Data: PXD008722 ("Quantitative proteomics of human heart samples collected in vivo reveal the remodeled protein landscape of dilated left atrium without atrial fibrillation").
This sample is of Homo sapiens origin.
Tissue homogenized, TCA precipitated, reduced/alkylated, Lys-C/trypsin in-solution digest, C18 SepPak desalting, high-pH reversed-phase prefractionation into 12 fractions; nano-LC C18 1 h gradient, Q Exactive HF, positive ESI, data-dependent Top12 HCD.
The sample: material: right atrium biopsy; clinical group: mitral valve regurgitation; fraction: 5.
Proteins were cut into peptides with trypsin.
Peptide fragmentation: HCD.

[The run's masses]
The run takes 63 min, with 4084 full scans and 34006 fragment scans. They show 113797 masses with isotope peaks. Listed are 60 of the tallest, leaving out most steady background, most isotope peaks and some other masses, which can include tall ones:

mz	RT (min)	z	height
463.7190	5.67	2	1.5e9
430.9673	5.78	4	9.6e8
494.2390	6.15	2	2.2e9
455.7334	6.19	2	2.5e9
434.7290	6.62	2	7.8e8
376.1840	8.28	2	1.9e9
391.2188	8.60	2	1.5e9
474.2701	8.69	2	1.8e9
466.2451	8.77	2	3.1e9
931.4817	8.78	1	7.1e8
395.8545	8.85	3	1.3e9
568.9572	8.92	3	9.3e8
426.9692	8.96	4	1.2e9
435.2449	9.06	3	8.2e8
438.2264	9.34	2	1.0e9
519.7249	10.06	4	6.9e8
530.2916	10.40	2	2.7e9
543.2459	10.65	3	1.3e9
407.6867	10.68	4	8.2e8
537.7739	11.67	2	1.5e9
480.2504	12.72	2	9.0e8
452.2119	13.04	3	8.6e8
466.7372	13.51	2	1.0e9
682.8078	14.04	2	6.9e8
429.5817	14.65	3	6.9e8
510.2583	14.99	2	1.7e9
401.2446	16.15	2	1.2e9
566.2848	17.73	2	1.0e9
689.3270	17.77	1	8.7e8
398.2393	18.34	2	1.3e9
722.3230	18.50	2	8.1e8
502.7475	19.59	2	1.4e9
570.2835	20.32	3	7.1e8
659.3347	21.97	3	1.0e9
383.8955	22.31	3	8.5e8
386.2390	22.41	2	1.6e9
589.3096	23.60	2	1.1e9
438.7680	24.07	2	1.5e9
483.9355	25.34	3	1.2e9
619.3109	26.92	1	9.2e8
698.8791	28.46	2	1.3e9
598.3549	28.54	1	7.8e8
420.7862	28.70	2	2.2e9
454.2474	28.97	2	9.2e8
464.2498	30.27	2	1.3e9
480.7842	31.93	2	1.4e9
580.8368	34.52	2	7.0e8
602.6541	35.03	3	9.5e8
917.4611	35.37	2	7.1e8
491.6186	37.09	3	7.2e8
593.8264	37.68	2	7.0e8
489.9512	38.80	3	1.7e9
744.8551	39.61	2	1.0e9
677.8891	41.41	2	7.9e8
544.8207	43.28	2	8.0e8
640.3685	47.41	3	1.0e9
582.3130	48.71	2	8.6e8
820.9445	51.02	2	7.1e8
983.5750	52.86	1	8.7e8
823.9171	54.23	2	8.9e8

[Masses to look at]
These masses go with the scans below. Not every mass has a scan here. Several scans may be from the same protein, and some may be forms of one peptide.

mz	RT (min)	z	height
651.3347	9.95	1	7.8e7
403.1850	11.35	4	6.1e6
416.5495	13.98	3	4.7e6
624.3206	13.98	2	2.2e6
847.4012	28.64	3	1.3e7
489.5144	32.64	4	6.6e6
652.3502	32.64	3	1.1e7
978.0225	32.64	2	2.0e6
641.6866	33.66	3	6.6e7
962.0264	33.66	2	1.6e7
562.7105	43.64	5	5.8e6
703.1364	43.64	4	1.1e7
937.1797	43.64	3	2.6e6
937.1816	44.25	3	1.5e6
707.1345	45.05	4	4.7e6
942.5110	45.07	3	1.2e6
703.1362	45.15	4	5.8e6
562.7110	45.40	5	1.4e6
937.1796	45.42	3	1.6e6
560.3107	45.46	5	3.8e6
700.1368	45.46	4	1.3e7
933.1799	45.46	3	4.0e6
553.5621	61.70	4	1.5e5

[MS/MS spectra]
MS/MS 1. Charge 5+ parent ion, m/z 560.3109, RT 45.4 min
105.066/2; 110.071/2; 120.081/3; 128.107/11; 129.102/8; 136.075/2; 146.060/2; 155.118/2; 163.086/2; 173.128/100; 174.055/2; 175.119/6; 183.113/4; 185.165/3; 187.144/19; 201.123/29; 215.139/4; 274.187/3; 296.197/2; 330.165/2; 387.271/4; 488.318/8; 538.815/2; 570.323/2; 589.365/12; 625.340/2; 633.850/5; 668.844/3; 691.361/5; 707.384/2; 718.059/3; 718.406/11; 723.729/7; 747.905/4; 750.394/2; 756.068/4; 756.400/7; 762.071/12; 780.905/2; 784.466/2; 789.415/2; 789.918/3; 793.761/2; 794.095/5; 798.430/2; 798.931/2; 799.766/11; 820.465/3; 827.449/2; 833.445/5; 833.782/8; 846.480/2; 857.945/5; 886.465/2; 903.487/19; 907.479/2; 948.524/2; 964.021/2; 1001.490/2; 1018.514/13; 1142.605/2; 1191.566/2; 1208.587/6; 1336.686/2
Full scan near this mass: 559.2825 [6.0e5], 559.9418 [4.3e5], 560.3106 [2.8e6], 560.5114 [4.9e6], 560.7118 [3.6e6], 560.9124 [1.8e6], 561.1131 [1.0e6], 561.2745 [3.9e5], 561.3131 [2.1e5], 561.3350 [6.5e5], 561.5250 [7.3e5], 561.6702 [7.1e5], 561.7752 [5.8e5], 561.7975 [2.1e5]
Ions assigned:
y1 +R	175.12
y2 +V	274.19
y3 +L	387.27
y4 +T	488.32
y5 +T	589.37
y6 +E	718.41
y8 +GQ	903.49
y9 +D	1018.51
y10 +W[+3.9949]	1208.59
y11 +K	1336.69
y11++	668.84
y13++ +LQ	789.42
y14++ +H	857.95
y15++ +V	907.48
y16++ +L	964.02
y19+++ +GGK	723.73
y20++ +D	1142.61
y20+++	762.07
y21+++ +L	799.77
y22+++ +T	833.45
b2 +SI	201.12
y8-NH3	886.47
y9-NH3	1001.49
y10-NH3	1191.57
y13-NH3++	780.91
b2-H2O	183.11
a2	173.13
internal TL-CO	187.14
internal TL	215.14
internal TLD	330.17
immonium H	110.07
y13++ isotope	789.92
y22+++ isotope	833.78
Candidates:
1. SIVTLDGGKLVHLQKW[+3.9949]DGQETTLVR	90%
From: Fatty acid-binding protein, heart (FABP3, P05413)

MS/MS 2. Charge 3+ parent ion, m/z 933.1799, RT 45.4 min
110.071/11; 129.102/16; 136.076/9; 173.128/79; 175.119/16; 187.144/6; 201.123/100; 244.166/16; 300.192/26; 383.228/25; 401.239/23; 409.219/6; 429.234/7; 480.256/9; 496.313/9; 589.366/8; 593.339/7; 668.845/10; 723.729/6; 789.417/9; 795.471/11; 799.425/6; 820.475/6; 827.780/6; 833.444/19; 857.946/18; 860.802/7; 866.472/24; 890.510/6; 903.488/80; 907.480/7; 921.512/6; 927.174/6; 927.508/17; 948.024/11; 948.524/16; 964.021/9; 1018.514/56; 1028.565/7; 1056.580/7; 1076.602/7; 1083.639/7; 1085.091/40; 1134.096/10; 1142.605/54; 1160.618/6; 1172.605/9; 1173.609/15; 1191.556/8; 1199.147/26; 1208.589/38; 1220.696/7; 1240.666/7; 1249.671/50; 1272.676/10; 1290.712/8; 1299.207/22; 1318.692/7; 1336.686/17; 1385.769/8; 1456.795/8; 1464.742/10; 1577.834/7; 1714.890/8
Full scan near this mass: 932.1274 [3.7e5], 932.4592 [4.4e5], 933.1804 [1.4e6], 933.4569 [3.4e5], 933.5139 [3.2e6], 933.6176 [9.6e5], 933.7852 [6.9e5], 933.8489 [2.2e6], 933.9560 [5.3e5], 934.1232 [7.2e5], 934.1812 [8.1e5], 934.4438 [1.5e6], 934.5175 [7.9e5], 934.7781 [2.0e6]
The same neutral mass as scan 1, in a different charge state and at about the same time. Recurring here: scan 1's y11, y11++, y13++, y14++, y15++, y16++, y20++ and y22+++.
Ions assigned:
y1 +R	175.12
y5	589.37
y8 +GQE	903.49
y9 +D	1018.51
y10 +W[+3.9949]	1208.59
y11 +K	1336.69
y11++	668.85
y12 +Q	1464.74
y13 +L	1577.83
y13++	789.42
y14 +H	1714.89
y14++	857.95
y15++ +V	907.48
y16++ +L	964.02
y18++ +GK	1056.58
y19++ +G	1085.09
y20++ +D	1142.61
y21++ +L	1199.15
y22++ +T	1249.67
y22+++	833.44
y23++ +V	1299.21
y23+++	866.47
b2 +SI	201.12
b3 +V	300.19
b4 +T	401.24
b11	1083.64
b12 +H	1220.70
b15++ +LQK	795.47
b16++ +W[+3.9949]	890.51
b17++ +D	948.02
y10-NH3	1191.56
y20-NH3++	1134.10
y22-H2O++	1240.67
b4-H2O	383.23
b5-H2O	496.31
a2	173.13
precursor-H2O+++	927.17
precursor-NH3+++	927.51
internal VTLD	429.23
immonium H	110.07
b17++ isotope	948.52
Candidates:
1. SIVTLDGGKLVHLQKW[+3.9949]DGQETTLVR	90%
From: Fatty acid-binding protein, heart (FABP3, P05413)

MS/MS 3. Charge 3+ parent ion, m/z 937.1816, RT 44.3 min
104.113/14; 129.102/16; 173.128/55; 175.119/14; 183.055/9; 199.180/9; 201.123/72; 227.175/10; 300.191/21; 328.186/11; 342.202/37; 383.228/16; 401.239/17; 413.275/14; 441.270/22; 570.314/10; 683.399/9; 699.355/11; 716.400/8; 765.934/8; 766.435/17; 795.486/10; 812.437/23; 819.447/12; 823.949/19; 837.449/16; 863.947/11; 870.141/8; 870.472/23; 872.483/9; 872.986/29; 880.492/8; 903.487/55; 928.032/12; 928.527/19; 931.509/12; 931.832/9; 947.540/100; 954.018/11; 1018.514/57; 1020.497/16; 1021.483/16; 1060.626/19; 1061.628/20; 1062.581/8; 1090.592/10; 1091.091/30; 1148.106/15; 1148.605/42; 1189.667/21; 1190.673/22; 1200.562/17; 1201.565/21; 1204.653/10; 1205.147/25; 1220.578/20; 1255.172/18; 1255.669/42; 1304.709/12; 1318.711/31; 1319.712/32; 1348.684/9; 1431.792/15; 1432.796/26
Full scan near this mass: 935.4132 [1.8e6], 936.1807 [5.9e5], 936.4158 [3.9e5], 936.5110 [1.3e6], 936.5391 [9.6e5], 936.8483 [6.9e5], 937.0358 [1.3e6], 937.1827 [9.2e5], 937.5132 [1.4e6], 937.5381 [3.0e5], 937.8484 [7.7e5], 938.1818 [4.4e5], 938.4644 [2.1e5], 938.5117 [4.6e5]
Against scan 1, the neutral mass is about 12.00 Da heavier. Recurring here: scan 1's b2, y1, y8 and y9. Moved by the same mass, divided by the ion's charge: that scan's y11 to 1348.68, y14++ to 863.95, y20++ to 1148.61, y22+++ to 837.45.
Ions assigned:
y1 +R	175.12
y8	903.49
y9 +D	1018.51
y11 +KW[+15.9949]	1348.68
y14++ +HLQ	863.95
y18++	1062.58
y19++ +G	1091.09
y20++ +D	1148.61
y21++ +L	1205.15
y22++ +T	1255.67
y22+++	837.45
y23+++ +V	870.47
b2 +SI	201.12
b3 +V	300.19
b4 +T	401.24
b17++	954.02
b4-H2O	383.23
a2	173.13
precursor-NH3+++	931.51
Candidates:
1. SIVTLDGGKLVHLQKW[+15.9949]DGQETTLVR	75%
From: Fatty acid-binding protein, heart (FABP3, P05413), if the peptide is right

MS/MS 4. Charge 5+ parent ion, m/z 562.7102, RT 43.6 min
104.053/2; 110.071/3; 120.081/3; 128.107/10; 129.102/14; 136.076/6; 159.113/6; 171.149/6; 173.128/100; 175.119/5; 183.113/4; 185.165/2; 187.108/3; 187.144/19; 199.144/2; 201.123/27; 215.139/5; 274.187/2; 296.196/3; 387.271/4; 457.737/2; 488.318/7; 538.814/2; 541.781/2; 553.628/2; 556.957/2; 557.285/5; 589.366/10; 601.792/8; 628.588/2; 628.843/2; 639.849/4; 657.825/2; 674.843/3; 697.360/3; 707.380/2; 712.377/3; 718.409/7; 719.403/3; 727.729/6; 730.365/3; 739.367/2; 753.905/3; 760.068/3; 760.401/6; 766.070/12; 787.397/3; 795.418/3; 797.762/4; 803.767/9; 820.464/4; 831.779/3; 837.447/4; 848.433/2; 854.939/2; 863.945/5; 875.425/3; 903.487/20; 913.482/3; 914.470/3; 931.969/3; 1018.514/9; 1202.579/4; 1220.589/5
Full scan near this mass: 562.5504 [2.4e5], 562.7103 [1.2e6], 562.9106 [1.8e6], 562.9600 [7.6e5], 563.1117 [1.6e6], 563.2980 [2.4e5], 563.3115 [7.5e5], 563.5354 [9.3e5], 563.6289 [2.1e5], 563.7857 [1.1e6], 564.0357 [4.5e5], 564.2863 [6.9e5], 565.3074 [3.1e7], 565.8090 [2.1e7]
Relative to scan 1, the neutral mass is about 12.00 Da heavier. The peaks in common include scan 1's y1, y2, y3, y4, y5, y6, y8 and y9. Moved by the same mass, divided by the ion's charge: that scan's y10 to 1220.59, y11++ to 674.84, y13++ to 795.42, y14++ to 863.95, y15++ to 913.48.
Ions assigned:
y1 +R	175.12
y2 +V	274.19
y3 +L	387.27
y4 +T	488.32
y5 +T	589.37
y6 +E	718.41
y8 +GQ	903.49
y9 +D	1018.51
y10 +W[+15.9949]	1220.59
y11++ +K	674.84
y13++ +LQ	795.42
y14++ +H	863.95
y15++ +V	913.48
y19+++	727.73
y20+++ +D	766.07
y21+++ +L	803.77
y22+++ +T	837.45
b2 +SI	201.12
y10-H2O	1202.58
y10-H2O++	601.79
y12-NH3++	730.37
y14-H2O++	854.94
b2-H2O	183.11
a2	173.13
internal TL-CO	187.14
internal TL	215.14
immonium H	110.07
Candidates:
1. SIVTLDGGKLVHLQKW[+15.9949]DGQETTLVR	90%
From: Fatty acid-binding protein, heart (FABP3, P05413)

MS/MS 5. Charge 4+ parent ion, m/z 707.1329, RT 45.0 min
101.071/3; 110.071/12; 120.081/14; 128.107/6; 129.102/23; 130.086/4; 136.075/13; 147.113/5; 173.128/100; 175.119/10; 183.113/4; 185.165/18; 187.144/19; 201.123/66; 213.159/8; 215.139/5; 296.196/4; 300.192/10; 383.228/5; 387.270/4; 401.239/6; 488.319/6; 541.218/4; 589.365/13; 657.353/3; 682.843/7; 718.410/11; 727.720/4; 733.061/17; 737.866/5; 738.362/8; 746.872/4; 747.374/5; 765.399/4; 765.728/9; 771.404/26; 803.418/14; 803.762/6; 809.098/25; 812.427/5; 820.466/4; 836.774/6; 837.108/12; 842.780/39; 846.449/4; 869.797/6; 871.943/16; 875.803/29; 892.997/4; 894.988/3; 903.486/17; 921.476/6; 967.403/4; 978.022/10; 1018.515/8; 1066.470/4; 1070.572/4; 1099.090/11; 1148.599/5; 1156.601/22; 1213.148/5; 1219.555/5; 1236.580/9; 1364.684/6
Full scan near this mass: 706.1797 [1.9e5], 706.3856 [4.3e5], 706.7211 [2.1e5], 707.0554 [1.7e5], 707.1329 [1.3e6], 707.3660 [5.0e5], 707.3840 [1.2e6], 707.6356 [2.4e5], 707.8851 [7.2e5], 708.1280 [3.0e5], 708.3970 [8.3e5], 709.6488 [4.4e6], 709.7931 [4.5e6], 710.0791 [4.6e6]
Against scan 4, the neutral mass is about 15.99 Da heavier. The peaks in common include that scan's b2, y1, y3, y4, y5, y6, y8 and y9. Moved by the same mass, divided by the ion's charge: that scan's y10 to 1236.58, y11++ to 682.84, y13++ to 803.42, y14++ to 871.94, y15++ to 921.48.
Ions assigned:
y1 +R	175.12
y3 +LV	387.27
y4 +T	488.32
y5 +T	589.37
y6 +E	718.41
y8 +GQ	903.49
y9 +D	1018.52
y10 +W[+31.9898]	1236.58
y11 +K	1364.68
y11++	682.84
y12++ +Q	746.87
y13++ +L	803.42
y14++ +H	871.94
y15++ +V	921.48
y16++ +L	978.02
y18++ +GK	1070.57
y19++ +G	1099.09
y19+++	733.06
y20++ +D	1156.60
y20+++	771.40
y21++ +L	1213.15
y21+++	809.10
y22+++ +T	842.78
y23+++ +V	875.80
b2 +SI	201.12
b3 +V	300.19
b4 +T	401.24
y10-NH3	1219.56
y12-H2O++	737.87
y12-NH3++	738.36
b2-H2O	183.11
b4-H2O	383.23
a2	173.13
internal IV-CO	185.17
internal TL-CO	187.14
internal IV	213.16
internal TL	215.14
immonium Q	101.07
immonium H	110.07
y12++ isotope	747.37
Candidates:
1. SIVTLDGGKLVHLQKW[+31.9898]DGQETTLVR	90%
From: Fatty acid-binding protein, heart (FABP3, P05413)

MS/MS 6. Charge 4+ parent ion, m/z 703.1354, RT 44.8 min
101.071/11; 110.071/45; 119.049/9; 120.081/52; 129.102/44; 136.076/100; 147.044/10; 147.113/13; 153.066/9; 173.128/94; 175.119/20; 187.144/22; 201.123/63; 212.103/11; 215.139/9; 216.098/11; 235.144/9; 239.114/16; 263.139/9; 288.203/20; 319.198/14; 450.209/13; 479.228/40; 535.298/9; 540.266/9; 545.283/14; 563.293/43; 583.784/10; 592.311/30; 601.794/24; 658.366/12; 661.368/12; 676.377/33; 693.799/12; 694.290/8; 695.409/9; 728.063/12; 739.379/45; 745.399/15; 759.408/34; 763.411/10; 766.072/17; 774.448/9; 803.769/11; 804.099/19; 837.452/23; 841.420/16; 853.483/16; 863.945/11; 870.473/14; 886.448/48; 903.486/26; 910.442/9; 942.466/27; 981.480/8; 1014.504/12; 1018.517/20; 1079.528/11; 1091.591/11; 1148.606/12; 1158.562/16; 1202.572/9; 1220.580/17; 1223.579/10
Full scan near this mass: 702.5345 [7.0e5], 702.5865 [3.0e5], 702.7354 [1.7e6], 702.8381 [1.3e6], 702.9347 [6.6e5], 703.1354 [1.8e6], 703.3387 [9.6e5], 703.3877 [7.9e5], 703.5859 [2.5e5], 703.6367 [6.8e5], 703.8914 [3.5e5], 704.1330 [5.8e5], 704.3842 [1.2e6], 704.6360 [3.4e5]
Ions assigned:
y1 +R	175.12
y8	903.49
y9 +D	1018.52
y10 +W[+15.9949]	1220.58
y14++	863.95
y20++	1148.61
y20+++	766.07
y21+++ +L	803.77
y22+++ +T	837.45
y23+++ +V	870.47
b2 +SI	201.12
y10-H2O	1202.57
y10-H2O++	601.79
b9-H2O	853.48
a2	173.13
immonium Q	101.07
immonium H	110.07
y21+++ isotope	804.10
Candidates:
1. SIVTLDGGKLVHLQKW[+15.9949]DGQETTLVR	40%
From: Fatty acid-binding protein, heart (FABP3, P05413), if the peptide is right

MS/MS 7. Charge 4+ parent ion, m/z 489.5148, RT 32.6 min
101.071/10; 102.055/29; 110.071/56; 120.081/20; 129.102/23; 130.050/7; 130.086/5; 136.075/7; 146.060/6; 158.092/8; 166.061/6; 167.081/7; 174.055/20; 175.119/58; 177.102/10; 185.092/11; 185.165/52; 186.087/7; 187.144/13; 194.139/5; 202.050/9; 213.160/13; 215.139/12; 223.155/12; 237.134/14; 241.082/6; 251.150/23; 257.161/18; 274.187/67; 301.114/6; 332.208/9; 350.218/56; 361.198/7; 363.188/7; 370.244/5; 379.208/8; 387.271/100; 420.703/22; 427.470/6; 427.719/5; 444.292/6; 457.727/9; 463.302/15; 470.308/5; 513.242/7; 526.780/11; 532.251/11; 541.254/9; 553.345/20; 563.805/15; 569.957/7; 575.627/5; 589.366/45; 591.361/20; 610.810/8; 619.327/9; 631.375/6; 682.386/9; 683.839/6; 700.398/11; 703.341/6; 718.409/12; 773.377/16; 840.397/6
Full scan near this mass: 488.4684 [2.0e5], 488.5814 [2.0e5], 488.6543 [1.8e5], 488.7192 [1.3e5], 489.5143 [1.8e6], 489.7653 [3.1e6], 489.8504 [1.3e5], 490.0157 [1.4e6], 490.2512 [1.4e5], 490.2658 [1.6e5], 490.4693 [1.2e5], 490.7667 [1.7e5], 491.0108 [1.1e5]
Relative to scan 5, this peptide measures about 870.47 Da lighter. Recurring here: scan 5's y1, y3, y5 and y6.
Ions assigned:
y1 +R	175.12
y2 +V	274.19
y3 +L	387.27
y3++	194.14
y5 +TT	589.37
y6 +E	718.41
b2 +LV	213.16
b3 +H	350.22
b4 +L	463.30
b5 +Q	591.36
b8++ +KW[+31.9898]D	526.78
b11++ +GQE	683.84
y1-NH3	158.09
y2-NH3	257.16
y3-NH3	370.24
y4-H2O	470.31
y6-H2O	700.40
b3-H2O	332.21
b10-NH3++	610.81
a2	185.17
internal GQ	186.09
internal TL-CO	187.14
internal TL	215.14
internal HL-CO	223.16
internal VH	237.13
internal HL	251.15
internal DGQ	301.11
internal HLQ	379.21
immonium Q	101.07
immonium E	102.06
immonium H	110.07
Candidates:
1. LVHLQKW[+31.9898]DGQETTLVR	85%
From: Fatty acid-binding protein, heart (FABP3, P05413)

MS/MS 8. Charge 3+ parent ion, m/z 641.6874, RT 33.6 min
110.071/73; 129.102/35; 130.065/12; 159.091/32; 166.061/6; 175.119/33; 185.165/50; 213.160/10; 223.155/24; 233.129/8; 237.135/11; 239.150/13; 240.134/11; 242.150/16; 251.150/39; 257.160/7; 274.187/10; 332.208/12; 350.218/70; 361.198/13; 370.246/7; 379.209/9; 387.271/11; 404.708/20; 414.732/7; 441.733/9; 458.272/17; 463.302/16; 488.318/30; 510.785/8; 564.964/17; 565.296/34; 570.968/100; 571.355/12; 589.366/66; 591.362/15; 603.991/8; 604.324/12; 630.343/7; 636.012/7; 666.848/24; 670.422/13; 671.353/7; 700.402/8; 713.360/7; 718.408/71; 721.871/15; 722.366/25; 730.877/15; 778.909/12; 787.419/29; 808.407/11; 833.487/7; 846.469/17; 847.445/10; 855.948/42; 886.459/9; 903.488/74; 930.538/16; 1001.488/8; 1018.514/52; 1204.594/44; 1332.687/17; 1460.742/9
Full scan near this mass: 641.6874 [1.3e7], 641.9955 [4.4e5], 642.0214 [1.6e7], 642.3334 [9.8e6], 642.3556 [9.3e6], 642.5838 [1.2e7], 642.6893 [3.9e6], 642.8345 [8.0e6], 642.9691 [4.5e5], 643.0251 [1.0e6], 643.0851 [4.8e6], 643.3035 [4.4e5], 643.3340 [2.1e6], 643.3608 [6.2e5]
Against scan 7, the neutral mass is about 31.99 Da lighter. The peaks in common include scan 7's b3, b4, b5, y1, y2, y3, y5 and y6. Shifted by that mass, divided by the ion's charge: that scan's b8++ to 510.79.
Ions assigned:
y1 +R	175.12
y2 +V	274.19
y3 +L	387.27
y4 +T	488.32
y5 +T	589.37
y6 +E	718.41
y7 +Q	846.47
y8 +G	903.49
y9 +D	1018.51
y10 +W	1204.59
y11 +K	1332.69
y11++	666.85
y12 +Q	1460.74
y12++	730.88
y13++ +L	787.42
y14++ +H	855.95
y14+++	570.97
y15+++ +V	603.99
b2 +LV	213.16
b3 +H	350.22
b4 +L	463.30
b5 +Q	591.36
b8++ +KWD	510.79
y2-NH3	257.16
y3-NH3	370.25
y5-H2O	571.36
y6-H2O	700.40
y7-H2O++	414.73
y8-NH3	886.46
y9-NH3	1001.49
y12-H2O++	721.87
y12-NH3++	722.37
y13-NH3++	778.91
b3-H2O	332.21
a2	185.17
precursor-NH3+++	636.01
internal HL-CO	223.16
internal VH	237.14
internal LQ	242.15
internal HL	251.15
internal HLQ	379.21
immonium H	110.07
immonium W	159.09
y15+++ isotope	604.32
Candidates:
1. LVHLQKWDGQETTLVR	99%
From: Fatty acid-binding protein, heart (FABP3, P05413)
Probably co-isolated: KM[+15.9949]NLGVGAYRDDNGKPYVLPSVR [z=4] - y4 458.27, y6 670.42, y7 833.49, y8 930.54

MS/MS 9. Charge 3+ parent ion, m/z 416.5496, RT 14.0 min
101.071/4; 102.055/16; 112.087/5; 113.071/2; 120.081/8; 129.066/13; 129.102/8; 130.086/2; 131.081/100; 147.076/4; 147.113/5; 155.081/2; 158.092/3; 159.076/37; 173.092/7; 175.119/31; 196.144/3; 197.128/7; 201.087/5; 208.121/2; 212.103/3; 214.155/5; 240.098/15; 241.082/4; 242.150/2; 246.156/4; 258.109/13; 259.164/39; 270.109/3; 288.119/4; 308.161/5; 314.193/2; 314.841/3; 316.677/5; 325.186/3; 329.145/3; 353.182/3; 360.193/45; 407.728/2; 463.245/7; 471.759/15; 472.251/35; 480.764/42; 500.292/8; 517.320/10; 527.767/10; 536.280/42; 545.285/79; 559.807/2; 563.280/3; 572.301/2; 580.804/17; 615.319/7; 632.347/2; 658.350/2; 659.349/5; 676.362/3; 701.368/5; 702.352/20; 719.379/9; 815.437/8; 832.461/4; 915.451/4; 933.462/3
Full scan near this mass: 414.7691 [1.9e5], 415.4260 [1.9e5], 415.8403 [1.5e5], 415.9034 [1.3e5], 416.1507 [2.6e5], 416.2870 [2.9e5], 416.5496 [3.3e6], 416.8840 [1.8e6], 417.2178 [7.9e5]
Ions assigned:
y1 +R	175.12
y4 +SVR	517.32
y4++	259.16
y5 +D	632.35
y5++	316.68
y6 +S	719.38
y6++	360.19
y7 +I	832.46
y8++ +Q	480.76
y9++ +E	545.29
y10++ +A	580.80
b2 +SA	159.08
b3 +E	288.12
y1-NH3	158.09
y2-NH3	314.19
y4-NH3	500.29
y5-NH3	615.32
y5-NH3++	308.16
y6-H2O	701.37
y6-NH3	702.35
y7-NH3	815.44
y7-H2O++	407.73
y8-H2O++	471.76
y8-NH3++	472.25
y9-H2O++	536.28
b3-H2O	270.11
a2	131.08
internal AE-CO	173.09
internal AE	201.09
internal QI-CO	214.16
internal EQ-H2O	240.10
internal QI	242.15
internal EQ	258.11
internal AEQ	329.15
immonium Q	101.07
immonium E	102.06
immonium R-NH3	112.09
Candidates:
1. SAEQISDSVRR	99%
From: Protein SCO2 homolog, mitochondrial (SCO2, O43819)

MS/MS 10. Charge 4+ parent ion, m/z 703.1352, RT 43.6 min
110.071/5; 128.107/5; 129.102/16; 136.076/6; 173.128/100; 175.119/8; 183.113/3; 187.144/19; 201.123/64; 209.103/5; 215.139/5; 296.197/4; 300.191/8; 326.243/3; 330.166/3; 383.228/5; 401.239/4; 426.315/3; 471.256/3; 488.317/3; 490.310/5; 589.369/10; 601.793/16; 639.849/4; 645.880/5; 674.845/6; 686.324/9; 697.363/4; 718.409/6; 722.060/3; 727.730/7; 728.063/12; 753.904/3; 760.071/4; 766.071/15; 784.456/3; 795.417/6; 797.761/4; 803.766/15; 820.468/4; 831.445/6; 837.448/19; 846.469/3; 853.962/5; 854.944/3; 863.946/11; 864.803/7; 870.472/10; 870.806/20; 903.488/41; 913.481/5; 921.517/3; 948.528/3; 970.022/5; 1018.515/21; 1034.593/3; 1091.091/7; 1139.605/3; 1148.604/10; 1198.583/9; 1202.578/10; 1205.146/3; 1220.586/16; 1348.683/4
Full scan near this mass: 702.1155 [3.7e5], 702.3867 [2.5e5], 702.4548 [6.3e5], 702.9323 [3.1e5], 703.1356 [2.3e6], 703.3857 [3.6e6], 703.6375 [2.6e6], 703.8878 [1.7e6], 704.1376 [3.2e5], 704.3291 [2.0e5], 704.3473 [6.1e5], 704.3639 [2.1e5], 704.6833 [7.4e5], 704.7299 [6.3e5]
Same neutral mass as scan 4, at another charge and at about the same time. Shared peaks include that scan's y11++, y13++, y14++, y15++, y19+++, y20+++, y21+++ and y22+++.
Ions assigned:
y1 +R	175.12
y4 +TLV	488.32
y5 +T	589.37
y6 +E	718.41
y7 +Q	846.47
y8 +G	903.49
y9 +D	1018.52
y10 +W[+15.9949]	1220.59
y11 +K	1348.68
y11++	674.85
y13++ +LQ	795.42
y14++ +H	863.95
y15++ +V	913.48
y16++ +L	970.02
y19++ +GGK	1091.09
y19+++	727.73
y20++ +D	1148.60
y20+++	766.07
y21++ +L	1205.15
y21+++	803.77
y22+++ +T	837.45
y23+++ +V	870.47
b2 +SI	201.12
b3 +V	300.19
b4 +T	401.24
y10-H2O	1202.58
y10-H2O++	601.79
y14-H2O++	854.94
y20-H2O++	1139.61
b2-H2O	183.11
b4-H2O	383.23
a2	173.13
internal TL-CO	187.14
internal TL	215.14
internal TLD	330.17
immonium H	110.07
y19+++ isotope	728.06
y23+++ isotope	870.81
Candidates:
1. SIVTLDGGKLVHLQKW[+15.9949]DGQETTLVR	90%
From: Fatty acid-binding protein, heart (FABP3, P05413)

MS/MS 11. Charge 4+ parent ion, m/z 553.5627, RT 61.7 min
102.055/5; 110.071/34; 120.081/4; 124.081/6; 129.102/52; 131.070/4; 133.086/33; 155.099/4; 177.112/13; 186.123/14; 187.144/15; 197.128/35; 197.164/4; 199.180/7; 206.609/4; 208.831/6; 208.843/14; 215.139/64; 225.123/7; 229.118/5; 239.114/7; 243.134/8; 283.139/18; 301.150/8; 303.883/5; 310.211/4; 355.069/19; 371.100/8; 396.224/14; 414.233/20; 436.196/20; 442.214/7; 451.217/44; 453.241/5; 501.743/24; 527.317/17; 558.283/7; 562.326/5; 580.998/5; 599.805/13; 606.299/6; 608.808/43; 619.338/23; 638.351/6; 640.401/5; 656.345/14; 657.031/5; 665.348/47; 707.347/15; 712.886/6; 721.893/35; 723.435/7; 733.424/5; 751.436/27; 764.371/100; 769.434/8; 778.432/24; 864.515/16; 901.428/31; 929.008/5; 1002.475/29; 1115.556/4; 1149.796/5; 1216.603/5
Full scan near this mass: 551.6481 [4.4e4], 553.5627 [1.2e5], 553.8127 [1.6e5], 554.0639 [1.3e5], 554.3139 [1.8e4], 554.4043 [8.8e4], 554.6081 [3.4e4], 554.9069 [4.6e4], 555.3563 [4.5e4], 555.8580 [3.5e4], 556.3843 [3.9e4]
Ions assigned:
y3 +C[+57.0215]TR	436.20
y5 +AV	606.30
y6 +T	707.35
y7 +G	764.37
y8 +H	901.43
y8++	451.22
y8+++	301.15
y9 +T	1002.48
y9++	501.74
y10 +L	1115.56
y10++	558.28
y11 +T	1216.60
y11++	608.81
y12++ +L	665.35
y13++ +I	721.89
y14++ +L	778.43
y16+++ +GK	581.00
y17+++ +D	619.34
y18+++ +I	657.03
b2 +EL	243.13
b7	769.43
y8-H2O++	442.21
y11-H2O++	599.81
y12-H2O++	656.35
y13-H2O++	712.89
b2-H2O	225.12
b6-H2O	638.35
b7-H2O	751.44
b8-H2O	864.52
a1	102.06
a2	215.14
internal GK	186.12
internal ID	229.12
internal TH	239.11
internal IDGK	414.23
internal TLTH	453.24
immonium H	110.07
Candidates:
1. ELIDGKLILTLTHGTAVC[+57.0215]TR	99%
From: Fatty acid-binding protein, heart (FABP3, P05413)

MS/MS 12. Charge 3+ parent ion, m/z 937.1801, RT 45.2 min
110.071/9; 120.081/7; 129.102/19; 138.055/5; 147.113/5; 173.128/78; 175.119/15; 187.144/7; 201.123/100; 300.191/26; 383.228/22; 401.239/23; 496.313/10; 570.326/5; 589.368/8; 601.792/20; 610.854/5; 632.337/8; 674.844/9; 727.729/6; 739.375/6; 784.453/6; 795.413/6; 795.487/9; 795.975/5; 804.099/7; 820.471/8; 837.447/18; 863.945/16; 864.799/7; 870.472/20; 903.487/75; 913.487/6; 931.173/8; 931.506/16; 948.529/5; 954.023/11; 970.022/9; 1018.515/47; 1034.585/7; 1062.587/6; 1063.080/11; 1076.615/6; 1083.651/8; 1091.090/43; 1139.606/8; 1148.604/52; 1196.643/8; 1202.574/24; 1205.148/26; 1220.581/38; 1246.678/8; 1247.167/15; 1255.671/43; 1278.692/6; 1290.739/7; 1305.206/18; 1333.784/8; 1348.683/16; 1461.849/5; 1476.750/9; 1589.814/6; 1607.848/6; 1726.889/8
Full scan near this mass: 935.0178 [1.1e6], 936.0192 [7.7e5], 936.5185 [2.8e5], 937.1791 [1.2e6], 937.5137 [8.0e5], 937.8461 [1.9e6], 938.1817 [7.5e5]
Same neutral mass as scan 4, at another charge, but 2 min later. The peaks in common include that scan's y8, y9, y10, y11++, y13++, y14++, y15++ and y22+++.
Ions assigned:
y1 +R	175.12
y5	589.37
y8 +GQE	903.49
y9 +D	1018.52
y10 +W[+15.9949]	1220.58
y11 +K	1348.68
y11++	674.84
y12 +Q	1476.75
y13 +L	1589.81
y13++	795.41
y14 +H	1726.89
y14++	863.95
y15++ +V	913.49
y16++ +L	970.02
y18++ +GK	1062.59
y19++ +G	1091.09
y20++ +D	1148.60
y21++ +L	1205.15
y22++ +T	1255.67
y22+++	837.45
y23++ +V	1305.21
y23+++	870.47
b2 +SI	201.12
b3 +V	300.19
b4 +T	401.24
b12++	610.85
b13 +L	1333.78
b14 +Q	1461.85
b17++ +KW[+15.9949]D	954.02
y10-H2O	1202.57
y10-H2O++	601.79
y20-H2O++	1139.61
y21-NH3++	1196.64
y22-NH3++	1247.17
b4-H2O	383.23
b5-H2O	496.31
a2	173.13
precursor-H2O+++	931.17
precursor-NH3+++	931.51
immonium H	110.07
y18++ isotope	1063.08
Candidates:
1. SIVTLDGGKLVHLQKW[+15.9949]DGQETTLVR	90%
From: Fatty acid-binding protein, heart (FABP3, P05413)

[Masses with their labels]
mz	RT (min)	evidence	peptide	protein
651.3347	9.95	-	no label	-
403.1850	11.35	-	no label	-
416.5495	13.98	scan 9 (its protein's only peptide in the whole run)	SAEQISDSVRR	SCO2 (rests on one peptide)
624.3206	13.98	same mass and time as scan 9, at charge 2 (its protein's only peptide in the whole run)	SAEQISDSVRR	SCO2 (rests on one peptide)
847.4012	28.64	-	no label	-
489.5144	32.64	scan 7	LVHLQKW[+31.9898]DGQETTLVR	FABP3
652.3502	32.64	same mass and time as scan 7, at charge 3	LVHLQKW[+31.9898]DGQETTLVR	FABP3
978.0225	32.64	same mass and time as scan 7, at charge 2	LVHLQKW[+31.9898]DGQETTLVR	FABP3
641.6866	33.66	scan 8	LVHLQKWDGQETTLVR	FABP3
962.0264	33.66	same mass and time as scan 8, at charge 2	LVHLQKWDGQETTLVR	FABP3
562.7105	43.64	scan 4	SIVTLDGGKLVHLQKW[+15.9949]DGQETTLVR	FABP3
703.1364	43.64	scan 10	SIVTLDGGKLVHLQKW[+15.9949]DGQETTLVR	FABP3
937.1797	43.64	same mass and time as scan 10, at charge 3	SIVTLDGGKLVHLQKW[+15.9949]DGQETTLVR	FABP3
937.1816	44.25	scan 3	SIVTLDGGKLVHLQKW[+15.9949]DGQETTLVR (uncertain)	FABP3, if the peptide is right
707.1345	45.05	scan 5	SIVTLDGGKLVHLQKW[+31.9898]DGQETTLVR	FABP3
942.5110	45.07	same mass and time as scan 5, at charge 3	SIVTLDGGKLVHLQKW[+31.9898]DGQETTLVR	FABP3
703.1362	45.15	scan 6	SIVTLDGGKLVHLQKW[+15.9949]DGQETTLVR (only a guess)	FABP3, if the peptide is right
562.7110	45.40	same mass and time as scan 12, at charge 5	SIVTLDGGKLVHLQKW[+15.9949]DGQETTLVR	FABP3
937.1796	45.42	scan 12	SIVTLDGGKLVHLQKW[+15.9949]DGQETTLVR	FABP3
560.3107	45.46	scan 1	SIVTLDGGKLVHLQKW[+3.9949]DGQETTLVR	FABP3
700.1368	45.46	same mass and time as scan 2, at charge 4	SIVTLDGGKLVHLQKW[+3.9949]DGQETTLVR	FABP3
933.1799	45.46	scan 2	SIVTLDGGKLVHLQKW[+3.9949]DGQETTLVR	FABP3
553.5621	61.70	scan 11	ELIDGKLILTLTHGTAVC[+57.0215]TR	FABP3

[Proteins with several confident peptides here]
- Scans 1, 2, 4, 5, 7, 8, 10, 11 and 12: 3 peptides of Fatty acid-binding protein, heart (FABP3, P05413). These scans cover residues 83-127 of its 133 residues. Scans 3 and 6 may belong here too.